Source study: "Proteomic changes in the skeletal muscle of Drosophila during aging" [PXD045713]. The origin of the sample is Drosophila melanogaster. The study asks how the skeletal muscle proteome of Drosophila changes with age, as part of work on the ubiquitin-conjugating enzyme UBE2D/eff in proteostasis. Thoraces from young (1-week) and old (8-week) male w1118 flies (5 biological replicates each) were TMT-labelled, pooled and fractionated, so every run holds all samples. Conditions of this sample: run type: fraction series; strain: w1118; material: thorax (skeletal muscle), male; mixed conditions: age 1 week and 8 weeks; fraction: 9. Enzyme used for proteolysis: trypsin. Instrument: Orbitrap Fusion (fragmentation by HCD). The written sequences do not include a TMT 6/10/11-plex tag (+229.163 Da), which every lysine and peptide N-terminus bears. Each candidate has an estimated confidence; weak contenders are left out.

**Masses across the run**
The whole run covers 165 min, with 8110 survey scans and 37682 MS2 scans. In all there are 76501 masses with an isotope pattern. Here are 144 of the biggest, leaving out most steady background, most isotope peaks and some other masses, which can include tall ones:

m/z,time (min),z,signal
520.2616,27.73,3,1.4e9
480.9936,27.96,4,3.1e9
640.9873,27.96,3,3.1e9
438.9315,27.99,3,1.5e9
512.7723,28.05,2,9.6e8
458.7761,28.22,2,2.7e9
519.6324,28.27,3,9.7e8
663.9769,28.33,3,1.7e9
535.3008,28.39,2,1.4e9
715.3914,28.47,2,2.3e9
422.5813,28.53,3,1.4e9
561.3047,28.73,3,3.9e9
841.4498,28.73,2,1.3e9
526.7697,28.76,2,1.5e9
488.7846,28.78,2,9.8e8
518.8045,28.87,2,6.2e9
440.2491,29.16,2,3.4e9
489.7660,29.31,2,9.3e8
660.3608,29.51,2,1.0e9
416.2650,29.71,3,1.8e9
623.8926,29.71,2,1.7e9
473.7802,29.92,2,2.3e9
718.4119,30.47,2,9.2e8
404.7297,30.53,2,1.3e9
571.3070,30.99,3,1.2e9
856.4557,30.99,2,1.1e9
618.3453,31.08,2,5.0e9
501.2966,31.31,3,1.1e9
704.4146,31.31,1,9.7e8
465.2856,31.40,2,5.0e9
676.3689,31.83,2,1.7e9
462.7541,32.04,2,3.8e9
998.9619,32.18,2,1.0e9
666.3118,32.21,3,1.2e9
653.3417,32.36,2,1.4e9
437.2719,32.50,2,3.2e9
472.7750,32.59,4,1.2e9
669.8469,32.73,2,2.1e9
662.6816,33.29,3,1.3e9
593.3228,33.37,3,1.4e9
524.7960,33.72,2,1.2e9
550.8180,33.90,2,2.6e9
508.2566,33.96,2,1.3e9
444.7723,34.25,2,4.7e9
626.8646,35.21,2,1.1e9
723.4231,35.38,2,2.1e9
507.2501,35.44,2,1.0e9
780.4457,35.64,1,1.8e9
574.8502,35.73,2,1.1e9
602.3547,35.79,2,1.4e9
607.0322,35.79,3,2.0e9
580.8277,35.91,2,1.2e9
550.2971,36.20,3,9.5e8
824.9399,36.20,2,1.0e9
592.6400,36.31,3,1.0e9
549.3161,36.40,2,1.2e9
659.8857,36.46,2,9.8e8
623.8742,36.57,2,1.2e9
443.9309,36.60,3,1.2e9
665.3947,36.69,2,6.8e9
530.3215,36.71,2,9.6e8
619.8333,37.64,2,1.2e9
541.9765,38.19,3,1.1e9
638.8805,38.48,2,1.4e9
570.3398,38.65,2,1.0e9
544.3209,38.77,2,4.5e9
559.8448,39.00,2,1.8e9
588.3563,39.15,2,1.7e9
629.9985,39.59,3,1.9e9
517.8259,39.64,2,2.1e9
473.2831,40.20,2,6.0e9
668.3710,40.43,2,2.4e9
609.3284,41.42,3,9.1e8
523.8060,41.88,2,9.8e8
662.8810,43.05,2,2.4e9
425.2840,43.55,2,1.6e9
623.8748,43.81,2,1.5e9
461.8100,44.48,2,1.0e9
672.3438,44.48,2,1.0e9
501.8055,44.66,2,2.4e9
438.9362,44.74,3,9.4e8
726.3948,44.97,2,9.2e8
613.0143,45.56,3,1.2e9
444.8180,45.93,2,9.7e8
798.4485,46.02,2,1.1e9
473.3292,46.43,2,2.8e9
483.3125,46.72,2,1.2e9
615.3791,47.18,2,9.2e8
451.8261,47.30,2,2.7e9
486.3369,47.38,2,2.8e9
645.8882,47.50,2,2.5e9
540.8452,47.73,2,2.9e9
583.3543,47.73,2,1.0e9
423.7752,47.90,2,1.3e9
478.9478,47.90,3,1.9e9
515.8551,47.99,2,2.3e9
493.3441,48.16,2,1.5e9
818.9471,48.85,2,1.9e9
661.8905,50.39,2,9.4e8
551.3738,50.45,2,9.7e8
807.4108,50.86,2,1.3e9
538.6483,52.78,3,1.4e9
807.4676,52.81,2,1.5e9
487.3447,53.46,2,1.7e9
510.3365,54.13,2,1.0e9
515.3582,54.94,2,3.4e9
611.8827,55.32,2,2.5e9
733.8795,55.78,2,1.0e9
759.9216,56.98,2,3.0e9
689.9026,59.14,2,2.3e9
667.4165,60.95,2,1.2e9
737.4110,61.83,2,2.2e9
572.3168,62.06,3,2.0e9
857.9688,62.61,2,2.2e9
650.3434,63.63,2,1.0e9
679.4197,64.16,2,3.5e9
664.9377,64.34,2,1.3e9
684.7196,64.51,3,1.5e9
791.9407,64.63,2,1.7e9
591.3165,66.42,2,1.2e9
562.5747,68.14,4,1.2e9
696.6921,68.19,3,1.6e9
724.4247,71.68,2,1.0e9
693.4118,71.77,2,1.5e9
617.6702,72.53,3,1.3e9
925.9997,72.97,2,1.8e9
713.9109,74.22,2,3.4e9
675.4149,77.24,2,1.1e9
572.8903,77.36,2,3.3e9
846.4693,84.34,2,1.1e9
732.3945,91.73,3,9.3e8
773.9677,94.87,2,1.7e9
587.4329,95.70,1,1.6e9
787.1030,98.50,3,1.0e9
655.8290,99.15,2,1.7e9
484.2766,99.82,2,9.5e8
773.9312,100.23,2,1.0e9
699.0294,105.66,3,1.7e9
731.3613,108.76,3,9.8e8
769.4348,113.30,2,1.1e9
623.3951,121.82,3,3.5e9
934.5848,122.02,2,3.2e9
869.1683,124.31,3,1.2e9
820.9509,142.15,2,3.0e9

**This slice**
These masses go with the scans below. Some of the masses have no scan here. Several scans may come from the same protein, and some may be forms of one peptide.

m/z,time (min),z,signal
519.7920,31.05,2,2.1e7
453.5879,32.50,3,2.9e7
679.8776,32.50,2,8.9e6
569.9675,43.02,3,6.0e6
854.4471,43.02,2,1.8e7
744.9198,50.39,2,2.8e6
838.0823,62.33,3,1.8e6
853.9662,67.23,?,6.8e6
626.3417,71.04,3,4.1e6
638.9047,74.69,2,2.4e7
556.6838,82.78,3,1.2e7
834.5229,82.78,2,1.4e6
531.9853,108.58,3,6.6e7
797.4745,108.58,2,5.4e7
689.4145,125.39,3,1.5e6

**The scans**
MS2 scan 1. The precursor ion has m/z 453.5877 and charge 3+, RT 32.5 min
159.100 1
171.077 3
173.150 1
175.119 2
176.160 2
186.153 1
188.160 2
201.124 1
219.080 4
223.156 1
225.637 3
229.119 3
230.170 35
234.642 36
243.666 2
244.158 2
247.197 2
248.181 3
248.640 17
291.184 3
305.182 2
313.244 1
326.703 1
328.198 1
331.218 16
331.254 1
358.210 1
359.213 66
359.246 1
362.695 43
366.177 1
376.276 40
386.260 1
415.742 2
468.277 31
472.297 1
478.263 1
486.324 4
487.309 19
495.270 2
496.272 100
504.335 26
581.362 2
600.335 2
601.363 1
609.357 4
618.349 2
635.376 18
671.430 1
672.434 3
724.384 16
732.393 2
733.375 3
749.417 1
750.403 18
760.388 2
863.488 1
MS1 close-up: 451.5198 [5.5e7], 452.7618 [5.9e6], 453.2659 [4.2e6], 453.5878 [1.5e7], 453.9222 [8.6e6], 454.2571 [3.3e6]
Suggested sequence: EHIDMQK (prob. 99%)
Source protein: Tumor suppressor protein 101 (TSG101, Q9VVA7)
What each peak is: 201.124: int(ID-CO); 229.119: int(ID); 230.170: intact tag; 244.158: y2-NH3(2+); 248.640: b2(2+); 305.182: b3(2+); 331.218: a1; 359.213: b1; 359.246: y1-NH3; 362.695: b4(2+); 366.177: int(HID); 376.276: y1; 468.277: a2; 478.263: b2-H2O; 486.324: y2-H2O; 487.309: y2-NH3; 496.272: b2; 504.335: y2; 581.362: a3; 609.357: b3; 618.349: y3-NH3; 635.376: y3; 724.384: b4; 732.393: y4-H2O; 733.375: y4-NH3; 750.403: y4; 863.488: y5

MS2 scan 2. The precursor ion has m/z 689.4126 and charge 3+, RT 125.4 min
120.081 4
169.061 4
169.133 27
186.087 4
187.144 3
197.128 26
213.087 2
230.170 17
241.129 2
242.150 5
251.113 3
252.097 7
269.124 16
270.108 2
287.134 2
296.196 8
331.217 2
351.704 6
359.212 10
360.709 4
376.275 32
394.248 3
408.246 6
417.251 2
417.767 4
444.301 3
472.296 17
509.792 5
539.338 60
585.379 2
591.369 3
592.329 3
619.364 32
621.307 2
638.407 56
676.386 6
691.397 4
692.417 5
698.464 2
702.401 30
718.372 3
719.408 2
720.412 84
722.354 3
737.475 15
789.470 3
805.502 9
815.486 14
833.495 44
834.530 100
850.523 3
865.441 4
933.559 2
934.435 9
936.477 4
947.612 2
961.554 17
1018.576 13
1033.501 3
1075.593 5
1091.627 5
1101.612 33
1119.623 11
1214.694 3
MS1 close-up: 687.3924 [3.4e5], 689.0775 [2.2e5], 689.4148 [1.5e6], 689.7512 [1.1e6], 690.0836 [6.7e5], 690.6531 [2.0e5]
Suggested sequence: ELFTIQGTIPVVYK (prob. 99%)
Source protein: Tumor suppressor protein 101 (TSG101, Q9VVA7)
What each peak is: 120.081: imm F; 169.133: int(PV-CO); 186.087: int(QG); 197.128: int(PV); 230.170: intact tag; 242.150: int(IQ); 269.124: int(QGT-H2O); 287.134: int(QGT); 296.196: int(PVV); 331.217: a1; 359.212: b1; 376.275: y1; 417.767: y5(2+); 444.301: a2; 472.296: b2; 539.338: y2; 591.369: a3; 619.364: b3; 638.407: y3; 692.417: a4; 702.401: b4-H2O; 720.412: b4; 737.475: y4; 805.502: a5; 815.486: b5-H2O; 833.495: b5; 834.530: y5; 933.559: a6; 947.612: y6; 961.554: b6; 1018.576: b7; 1091.627: a8; 1101.612: b8-H2O; 1119.623: b8; 1214.694: b9-H2O

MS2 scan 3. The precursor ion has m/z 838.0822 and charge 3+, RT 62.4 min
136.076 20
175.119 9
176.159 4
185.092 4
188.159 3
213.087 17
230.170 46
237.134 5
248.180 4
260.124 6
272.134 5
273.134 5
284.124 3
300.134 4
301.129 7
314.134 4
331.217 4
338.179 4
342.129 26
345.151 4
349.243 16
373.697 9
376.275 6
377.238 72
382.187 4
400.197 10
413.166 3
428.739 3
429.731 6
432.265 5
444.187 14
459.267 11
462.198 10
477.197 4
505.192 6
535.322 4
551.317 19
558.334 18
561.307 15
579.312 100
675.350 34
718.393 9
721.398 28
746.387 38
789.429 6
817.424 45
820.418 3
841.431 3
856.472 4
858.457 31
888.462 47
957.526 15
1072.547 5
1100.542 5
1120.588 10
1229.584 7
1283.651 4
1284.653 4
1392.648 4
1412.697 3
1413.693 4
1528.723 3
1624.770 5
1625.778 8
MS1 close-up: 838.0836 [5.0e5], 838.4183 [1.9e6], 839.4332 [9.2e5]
Suggested sequence: TTENAAAPDEYYVHYVGLNR (prob. 99%)
Source protein: Histone acetyltransferase MOF (mof, O02193)
What each peak is: 136.076: imm Y; 175.119: y1; 185.092: int(PD-CO); 213.087: int(PD); 230.170: intact tag; 237.134: int(VH); 272.134: y2-NH3; 273.134: int(HY-CO); 284.124: int(APD); 301.129: int(HY); 331.217: b1; 342.129: int(PDE); 400.197: int(YVH); 413.166: int(APDE); 429.731: y7(2+); 432.265: b2; 459.267: y4; 505.192: int(PDEY); 558.334: y5; 561.307: b3; 675.350: b4; 718.393: a5; 721.398: y6; 746.387: b5; 789.429: a6; 817.424: b6; 841.431: y7-NH3; 858.457: y7; 888.462: b7; 957.526: y8; 1072.547: a9; 1100.542: b9; 1120.588: y9; 1229.584: b10; 1283.651: y10; 1284.653: y10 iso1; 1392.648: b11; 1412.697: y11; 1413.693: y11 iso1; 1624.770: y13; 1625.778: y13 iso1

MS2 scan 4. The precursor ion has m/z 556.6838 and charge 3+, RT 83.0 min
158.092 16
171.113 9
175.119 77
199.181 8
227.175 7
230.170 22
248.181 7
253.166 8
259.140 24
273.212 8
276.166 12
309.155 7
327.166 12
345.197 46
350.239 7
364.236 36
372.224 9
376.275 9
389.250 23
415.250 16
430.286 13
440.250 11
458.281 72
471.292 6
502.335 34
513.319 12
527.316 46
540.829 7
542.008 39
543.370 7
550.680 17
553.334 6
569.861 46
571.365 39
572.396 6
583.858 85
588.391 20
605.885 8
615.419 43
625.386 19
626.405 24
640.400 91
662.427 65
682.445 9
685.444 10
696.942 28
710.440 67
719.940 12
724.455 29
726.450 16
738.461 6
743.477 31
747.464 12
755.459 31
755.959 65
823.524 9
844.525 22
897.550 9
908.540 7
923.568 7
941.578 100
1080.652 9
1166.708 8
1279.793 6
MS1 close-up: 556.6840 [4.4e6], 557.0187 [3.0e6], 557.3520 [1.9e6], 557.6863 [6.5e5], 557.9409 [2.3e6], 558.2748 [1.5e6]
Suggested sequence: DLLRPTQLIITR (prob. 99%)
Source protein: Regulator of chromosome condensation (Rcc1, P25171)
What each peak is: 158.092: y1-NH3; 175.119: y1; 199.181: int(LL-CO); 227.175: int(LL); 230.170: intact tag; 259.140: y2-NH3; 276.166: y2; 309.155: int(PTQ-H2O); 327.166: int(PTQ); 345.197: b1; 364.236: b4(2+); 372.224: y3-NH3; 389.250: y3; 430.286: a2; 440.250: int(PTQL); 458.281: b2; 471.292: y8(2+); 502.335: y4; 527.316: b7(2+); 540.829: y9-NH3(2+); 543.370: a3; 550.680: prec-H2O(3+); 553.334: int(PTQLI); 571.365: b3; 583.858: b8(2+); 605.885: y10(2+); 615.419: y5; 640.400: b9(2+); 662.427: y11(2+); 696.942: b10(2+); 710.440: b4-NH3; 726.450: y6-NH3; 738.461: b11-H2O(2+); 743.477: y6; 747.464: b11(2+); 844.525: y7; 908.540: b6-NH3; 923.568: y8-H2O; 941.578: y8; 1080.652: y9-NH3; 1166.708: b8; 1279.793: b9

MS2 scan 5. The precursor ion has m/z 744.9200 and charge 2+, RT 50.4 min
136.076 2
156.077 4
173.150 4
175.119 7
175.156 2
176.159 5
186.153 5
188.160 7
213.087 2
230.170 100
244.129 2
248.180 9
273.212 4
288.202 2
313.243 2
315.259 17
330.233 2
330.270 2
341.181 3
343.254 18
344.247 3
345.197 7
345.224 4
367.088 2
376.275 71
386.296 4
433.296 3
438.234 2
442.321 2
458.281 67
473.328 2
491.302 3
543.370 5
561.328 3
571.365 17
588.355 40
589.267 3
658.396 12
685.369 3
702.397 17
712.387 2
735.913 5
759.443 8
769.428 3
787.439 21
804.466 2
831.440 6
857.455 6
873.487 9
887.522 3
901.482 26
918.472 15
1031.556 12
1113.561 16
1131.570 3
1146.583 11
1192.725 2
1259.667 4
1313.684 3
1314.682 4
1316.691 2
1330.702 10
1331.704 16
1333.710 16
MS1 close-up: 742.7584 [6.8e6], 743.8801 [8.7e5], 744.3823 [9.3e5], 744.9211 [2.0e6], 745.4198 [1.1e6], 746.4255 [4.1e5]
Suggested sequence: IDISENPDK (prob. 99%)
Source protein: Histone acetyltransferase MOF (mof, O02193)
What each peak is: 213.087: int(PD); 230.170: intact tag; 315.259: a1; 343.254: b1; 376.275: y1; 458.281: b2; 491.302: y2; 543.370: a3; 571.365: b3; 588.355: y3; 658.396: b4; 685.369: y4-NH3; 702.397: y4; 735.913: prec-H2O(2+); 759.443: a5; 769.428: b5-H2O; 787.439: b5; 831.440: y5; 873.487: a6; 901.482: b6; 918.472: y6; 1031.556: y7; 1113.561: b8; 1146.583: y8

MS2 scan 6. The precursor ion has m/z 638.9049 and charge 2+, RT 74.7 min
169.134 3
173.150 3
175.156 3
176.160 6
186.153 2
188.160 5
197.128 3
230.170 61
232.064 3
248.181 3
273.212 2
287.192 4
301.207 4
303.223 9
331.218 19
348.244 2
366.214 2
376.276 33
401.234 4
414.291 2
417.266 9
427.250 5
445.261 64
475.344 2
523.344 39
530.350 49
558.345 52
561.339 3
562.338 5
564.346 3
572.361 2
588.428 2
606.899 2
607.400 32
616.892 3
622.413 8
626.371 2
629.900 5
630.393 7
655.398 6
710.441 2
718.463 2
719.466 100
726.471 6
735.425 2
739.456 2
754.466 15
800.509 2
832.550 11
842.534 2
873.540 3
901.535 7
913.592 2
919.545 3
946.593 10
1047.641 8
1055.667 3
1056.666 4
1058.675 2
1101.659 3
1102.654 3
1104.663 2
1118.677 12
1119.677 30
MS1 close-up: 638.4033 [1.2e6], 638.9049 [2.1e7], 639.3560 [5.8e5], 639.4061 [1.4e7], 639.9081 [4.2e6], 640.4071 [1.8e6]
Suggested sequence: TNLPVFK (prob. 99%)
Source protein: Sorting nexin-3 (Snx3, Q9VG51)
What each peak is: 169.134: int(PV-CO); 197.128: int(PV); 230.170: intact tag; 303.223: a1; 331.218: b1; 376.276: y1; 417.266: a2; 427.250: b2-H2O; 445.261: b2; 523.344: y2; 530.350: a3; 558.345: b3; 622.413: y3; 629.900: prec-H2O(2+); 630.393: prec-NH3(2+); 655.398: b4; 719.466: y4; 726.471: a5; 754.466: b5; 832.550: y5; 873.540: a6; 901.535: b6; 946.593: y6

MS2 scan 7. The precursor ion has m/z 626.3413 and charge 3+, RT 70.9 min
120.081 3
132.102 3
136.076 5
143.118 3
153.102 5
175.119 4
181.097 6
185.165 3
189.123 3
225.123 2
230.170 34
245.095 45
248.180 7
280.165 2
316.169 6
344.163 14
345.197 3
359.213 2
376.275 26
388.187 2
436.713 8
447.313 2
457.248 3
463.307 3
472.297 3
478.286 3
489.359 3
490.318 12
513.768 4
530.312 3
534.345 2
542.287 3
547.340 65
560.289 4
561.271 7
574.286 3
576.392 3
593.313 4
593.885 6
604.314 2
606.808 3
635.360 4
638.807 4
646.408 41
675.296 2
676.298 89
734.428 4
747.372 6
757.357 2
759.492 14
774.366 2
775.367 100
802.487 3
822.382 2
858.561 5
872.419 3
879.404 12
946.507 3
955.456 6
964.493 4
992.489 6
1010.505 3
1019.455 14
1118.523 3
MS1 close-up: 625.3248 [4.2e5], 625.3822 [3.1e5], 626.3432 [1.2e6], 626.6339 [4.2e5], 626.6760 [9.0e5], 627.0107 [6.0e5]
Suggested sequence: DTDDVPM(+15.99)VLVGNK (prob. 99%)
Source protein: Ras-related protein Rap1 (Rap1, P08645)
What each peak is: 230.170: intact tag; 245.095: int(PM(+15.99)); 344.163: int(VPM(+15.99)); 345.197: b1; 376.275: y1; 457.248: int(PM(+15.99)VL); 490.318: y2; 530.312: y3-NH3; 547.340: y3; 561.271: b3; 646.408: y4; 676.298: b4; 747.372: a5; 757.357: b5-H2O; 759.492: y5; 775.367: b5; 858.561: y6; 872.419: b6; 955.456: b7-CH4SO; 1019.455: b7; 1118.523: b8

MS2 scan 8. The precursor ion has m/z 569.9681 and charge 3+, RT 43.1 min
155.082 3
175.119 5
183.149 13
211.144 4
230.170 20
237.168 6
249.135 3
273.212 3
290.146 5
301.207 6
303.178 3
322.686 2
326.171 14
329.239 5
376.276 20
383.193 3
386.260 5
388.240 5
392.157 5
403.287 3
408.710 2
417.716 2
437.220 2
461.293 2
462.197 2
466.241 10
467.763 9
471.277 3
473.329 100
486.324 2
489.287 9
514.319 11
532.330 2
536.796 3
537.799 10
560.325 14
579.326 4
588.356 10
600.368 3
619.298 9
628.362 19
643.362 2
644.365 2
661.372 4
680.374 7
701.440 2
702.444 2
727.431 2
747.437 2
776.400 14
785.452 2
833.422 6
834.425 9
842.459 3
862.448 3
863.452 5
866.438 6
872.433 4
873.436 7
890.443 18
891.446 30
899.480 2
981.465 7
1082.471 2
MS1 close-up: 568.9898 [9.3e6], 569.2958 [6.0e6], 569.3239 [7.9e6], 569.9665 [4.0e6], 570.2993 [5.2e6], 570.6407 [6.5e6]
Suggested sequence: VGQNVDGETLYAGR (prob. 99%)
Source protein: TA01985p (CG31086-RA, D2NUI1)
What each peak is: 175.119: y1; 230.170: intact tag; 303.178: y3; 329.239: b1; 386.260: b2; 466.241: y4; 486.324: a3; 514.319: b3; 579.326: y5; 600.368: a4; 628.362: b4; 680.374: y6; 727.431: b5; 842.459: b6; 866.438: y8; 899.480: b7; 981.465: y9

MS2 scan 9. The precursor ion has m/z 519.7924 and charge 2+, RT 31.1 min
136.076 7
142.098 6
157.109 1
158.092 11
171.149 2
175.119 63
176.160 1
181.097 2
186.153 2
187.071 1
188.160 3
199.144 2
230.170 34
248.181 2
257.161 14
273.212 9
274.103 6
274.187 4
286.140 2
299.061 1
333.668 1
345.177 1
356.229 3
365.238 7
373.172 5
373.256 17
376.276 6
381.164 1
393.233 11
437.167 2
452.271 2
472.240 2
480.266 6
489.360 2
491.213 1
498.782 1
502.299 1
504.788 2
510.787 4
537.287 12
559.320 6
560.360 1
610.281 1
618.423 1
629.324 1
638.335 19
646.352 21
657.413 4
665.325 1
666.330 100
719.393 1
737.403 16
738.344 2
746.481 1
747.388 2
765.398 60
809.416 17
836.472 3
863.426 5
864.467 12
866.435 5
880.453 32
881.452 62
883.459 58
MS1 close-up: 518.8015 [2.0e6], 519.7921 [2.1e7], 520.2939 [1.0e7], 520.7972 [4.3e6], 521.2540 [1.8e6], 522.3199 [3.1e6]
Suggested sequence: YSGEVVR (prob. 99%)
Source protein: Nahoda protein (nahoda, Q9GP66)
What each peak is: 136.076: imm Y; 157.109: y1-H2O; 158.092: y1-NH3; 171.149: int(VV-CO); 175.119: y1; 187.071: int(GE); 199.144: int(VV); 230.170: intact tag; 257.161: y2-NH3; 274.103: int(SGE); 274.187: y2; 286.140: int(GEV); 356.229: y3-NH3; 365.238: a1; 373.172: int(SGEV); 373.256: y3; 393.233: b1; 452.271: a2; 480.266: b2; 502.299: y4; 510.787: prec-H2O(2+); 537.287: b3; 559.320: y5; 629.324: y6-NH3; 638.335: a4; 646.352: y6; 666.330: b4; 737.403: a5; 747.388: b5-H2O; 765.398: b5; 836.472: a6; 864.467: b6

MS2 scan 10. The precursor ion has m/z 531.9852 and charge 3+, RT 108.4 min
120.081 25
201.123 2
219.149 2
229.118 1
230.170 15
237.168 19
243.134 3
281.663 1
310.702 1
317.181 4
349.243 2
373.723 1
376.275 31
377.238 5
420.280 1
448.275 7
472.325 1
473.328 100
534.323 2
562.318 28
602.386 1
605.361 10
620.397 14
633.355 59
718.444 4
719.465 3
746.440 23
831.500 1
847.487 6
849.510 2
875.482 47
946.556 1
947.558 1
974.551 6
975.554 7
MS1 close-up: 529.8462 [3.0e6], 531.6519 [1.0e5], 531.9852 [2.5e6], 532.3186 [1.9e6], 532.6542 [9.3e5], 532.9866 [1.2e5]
Suggested sequence: FANALEVFPK (prob. 99%)
Source protein: T-complex protein 1 subunit theta (CCT8, Q7K3J0)
What each peak is: 120.081: imm F; 201.123: int(EV-CO); 229.118: int(EV); 230.170: intact tag; 237.168: y2(2+); 243.134: int(LE); 310.702: y3(2+); 349.243: a1; 376.275: y1; 377.238: b1; 420.280: a2; 448.275: b2; 473.328: y2; 534.323: a3; 562.318: b3; 602.386: y3-H2O; 605.361: a4; 620.397: y3; 633.355: b4; 718.444: a5; 719.465: y4; 746.440: b5; 847.487: a6; 875.482: b6; 946.556: a7; 947.558: a7 iso1; 974.551: b7; 975.554: b7 iso1

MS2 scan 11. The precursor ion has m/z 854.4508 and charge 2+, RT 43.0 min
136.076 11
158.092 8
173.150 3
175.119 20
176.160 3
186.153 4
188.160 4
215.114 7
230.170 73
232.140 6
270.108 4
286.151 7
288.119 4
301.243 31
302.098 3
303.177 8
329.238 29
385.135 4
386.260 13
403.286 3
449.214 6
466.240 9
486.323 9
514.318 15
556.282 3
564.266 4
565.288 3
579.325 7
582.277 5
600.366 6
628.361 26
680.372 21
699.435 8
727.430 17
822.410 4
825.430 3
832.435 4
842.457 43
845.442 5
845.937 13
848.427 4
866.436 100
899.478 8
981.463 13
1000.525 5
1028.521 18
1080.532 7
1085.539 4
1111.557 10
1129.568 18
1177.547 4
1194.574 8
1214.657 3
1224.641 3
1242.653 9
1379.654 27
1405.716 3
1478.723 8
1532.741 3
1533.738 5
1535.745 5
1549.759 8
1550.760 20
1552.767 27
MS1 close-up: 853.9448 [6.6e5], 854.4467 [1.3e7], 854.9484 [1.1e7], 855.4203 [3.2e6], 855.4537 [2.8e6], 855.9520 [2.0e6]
Same neutral mass as scan 8, in a different charge state and at about the same time. Recurring here: scan 8's b7, y1, y3, y4, y5, y6, y8 and y9.
Suggested sequence: VGQNVDGETLYAGR (prob. 99%)
Source protein: TA01985p (CG31086-RA, D2NUI1)
What each peak is: 136.076: imm Y; 158.092: y1-NH3; 175.119: y1; 215.114: y2-NH3; 230.170: intact tag; 232.140: y2; 270.108: int(GET-H2O); 286.151: y3-NH3; 288.119: int(GET); 301.243: a1; 302.098: int(DGE); 303.177: y3; 329.238: b1; 386.260: b2; 449.214: y4-NH3; 466.240: y4; 486.323: a3; 514.318: b3; 579.325: y5; 600.366: a4; 628.361: b4; 680.372: y6; 699.435: a5; 727.430: b5; 825.430: b6-NH3; 842.457: b6; 845.442: prec-H2O(2+); 845.937: prec-NH3(2+); 848.427: y8-H2O; 866.436: y8; 899.478: b7; 981.463: y9; 1000.525: a8; 1028.521: b8; 1080.532: y10; 1111.557: b9-H2O; 1129.568: b9; 1177.547: y11-NH3; 1194.574: y11; 1214.657: a10; 1224.641: b10-H2O; 1242.653: b10; 1379.654: y13; 1405.716: b11

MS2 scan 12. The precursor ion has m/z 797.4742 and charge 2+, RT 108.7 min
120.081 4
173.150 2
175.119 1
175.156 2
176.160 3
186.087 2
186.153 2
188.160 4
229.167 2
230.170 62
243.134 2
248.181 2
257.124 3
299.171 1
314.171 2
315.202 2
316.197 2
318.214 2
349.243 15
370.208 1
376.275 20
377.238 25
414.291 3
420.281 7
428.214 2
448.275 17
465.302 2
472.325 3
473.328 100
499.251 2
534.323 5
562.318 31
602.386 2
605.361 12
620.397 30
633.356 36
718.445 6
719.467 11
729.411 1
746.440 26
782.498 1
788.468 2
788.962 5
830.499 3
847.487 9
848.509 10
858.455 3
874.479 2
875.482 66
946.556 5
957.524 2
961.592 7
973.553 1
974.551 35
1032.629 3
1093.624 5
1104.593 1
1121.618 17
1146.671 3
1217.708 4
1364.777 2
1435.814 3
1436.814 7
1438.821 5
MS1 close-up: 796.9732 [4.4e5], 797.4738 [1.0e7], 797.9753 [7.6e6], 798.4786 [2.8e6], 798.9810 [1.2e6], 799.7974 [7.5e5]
The same neutral mass as scan 10, at another charge and at about the same time. Shared peaks include scan 10's b4, b5, b6, b7, y1, y2, y3 and y4.
Suggested sequence: FANALEVFPK (prob. 99%)
Source protein: T-complex protein 1 subunit theta (CCT8, Q7K3J0)
What each peak is: 120.081: imm F; 186.087: int(AN); 230.170: intact tag; 243.134: int(LE); 257.124: int(ANA); 299.171: int(NAL); 314.171: int(ALE); 349.243: a1; 370.208: int(ANAL); 376.275: y1; 377.238: b1; 420.281: a2; 428.214: int(NALE); 448.275: b2; 473.328: y2; 534.323: a3; 562.318: b3; 602.386: y3-H2O; 605.361: a4; 620.397: y3; 633.356: b4; 718.445: a5; 719.467: y4; 729.411: b5-NH3; 746.440: b5; 788.468: prec-H2O(2+); 788.962: prec-NH3(2+); 830.499: y5-H2O; 847.487: a6; 848.509: y5; 858.455: b6-NH3; 875.482: b6; 946.556: a7; 957.524: b7-NH3; 961.592: y6; 974.551: b7; 1032.629: y7; 1093.624: a8; 1104.593: b8-NH3; 1121.618: b8; 1146.671: y8; 1217.708: y9

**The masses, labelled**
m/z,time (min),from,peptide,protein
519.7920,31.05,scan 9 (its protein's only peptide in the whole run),YSGEVVR,nahoda (rests on one peptide)
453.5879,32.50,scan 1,EHIDMQK,TSG101
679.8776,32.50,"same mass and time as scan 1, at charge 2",EHIDMQK,TSG101
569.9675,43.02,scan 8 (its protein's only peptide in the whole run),VGQNVDGETLYAGR,TA01985p (D2NUI1) (rests on one peptide)
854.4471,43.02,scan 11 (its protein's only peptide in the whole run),VGQNVDGETLYAGR,TA01985p (D2NUI1) (rests on one peptide)
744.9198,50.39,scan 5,IDISENPDK,mof
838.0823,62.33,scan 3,TTENAAAPDEYYVHYVGLNR,mof
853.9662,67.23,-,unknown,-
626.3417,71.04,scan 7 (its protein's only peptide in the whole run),DTDDVPM(+15.99)VLVGNK,Rap1 (rests on one peptide)
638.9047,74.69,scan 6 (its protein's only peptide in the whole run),TNLPVFK,Snx3 (rests on one peptide)
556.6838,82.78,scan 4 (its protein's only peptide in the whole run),DLLRPTQLIITR,Rcc1 (rests on one peptide)
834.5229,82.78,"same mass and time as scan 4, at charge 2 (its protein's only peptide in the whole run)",DLLRPTQLIITR,Rcc1 (rests on one peptide)
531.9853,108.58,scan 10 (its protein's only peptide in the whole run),FANALEVFPK,CCT8 (rests on one peptide)
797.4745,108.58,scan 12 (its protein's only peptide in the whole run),FANALEVFPK,CCT8 (rests on one peptide)
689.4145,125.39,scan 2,ELFTIQGTIPVVYK,TSG101

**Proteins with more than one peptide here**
- Scans 1 and 2: 2 peptides of Tumor suppressor protein 101 (TSG101, Q9VVA7). These scans cover residues 52-65 and 301-307 of its 408 residues.
- Scans 3 and 5: 2 peptides of Histone acetyltransferase MOF (mof, O02193). These scans cover residues 373-381 and 402-421 of its 827 residues.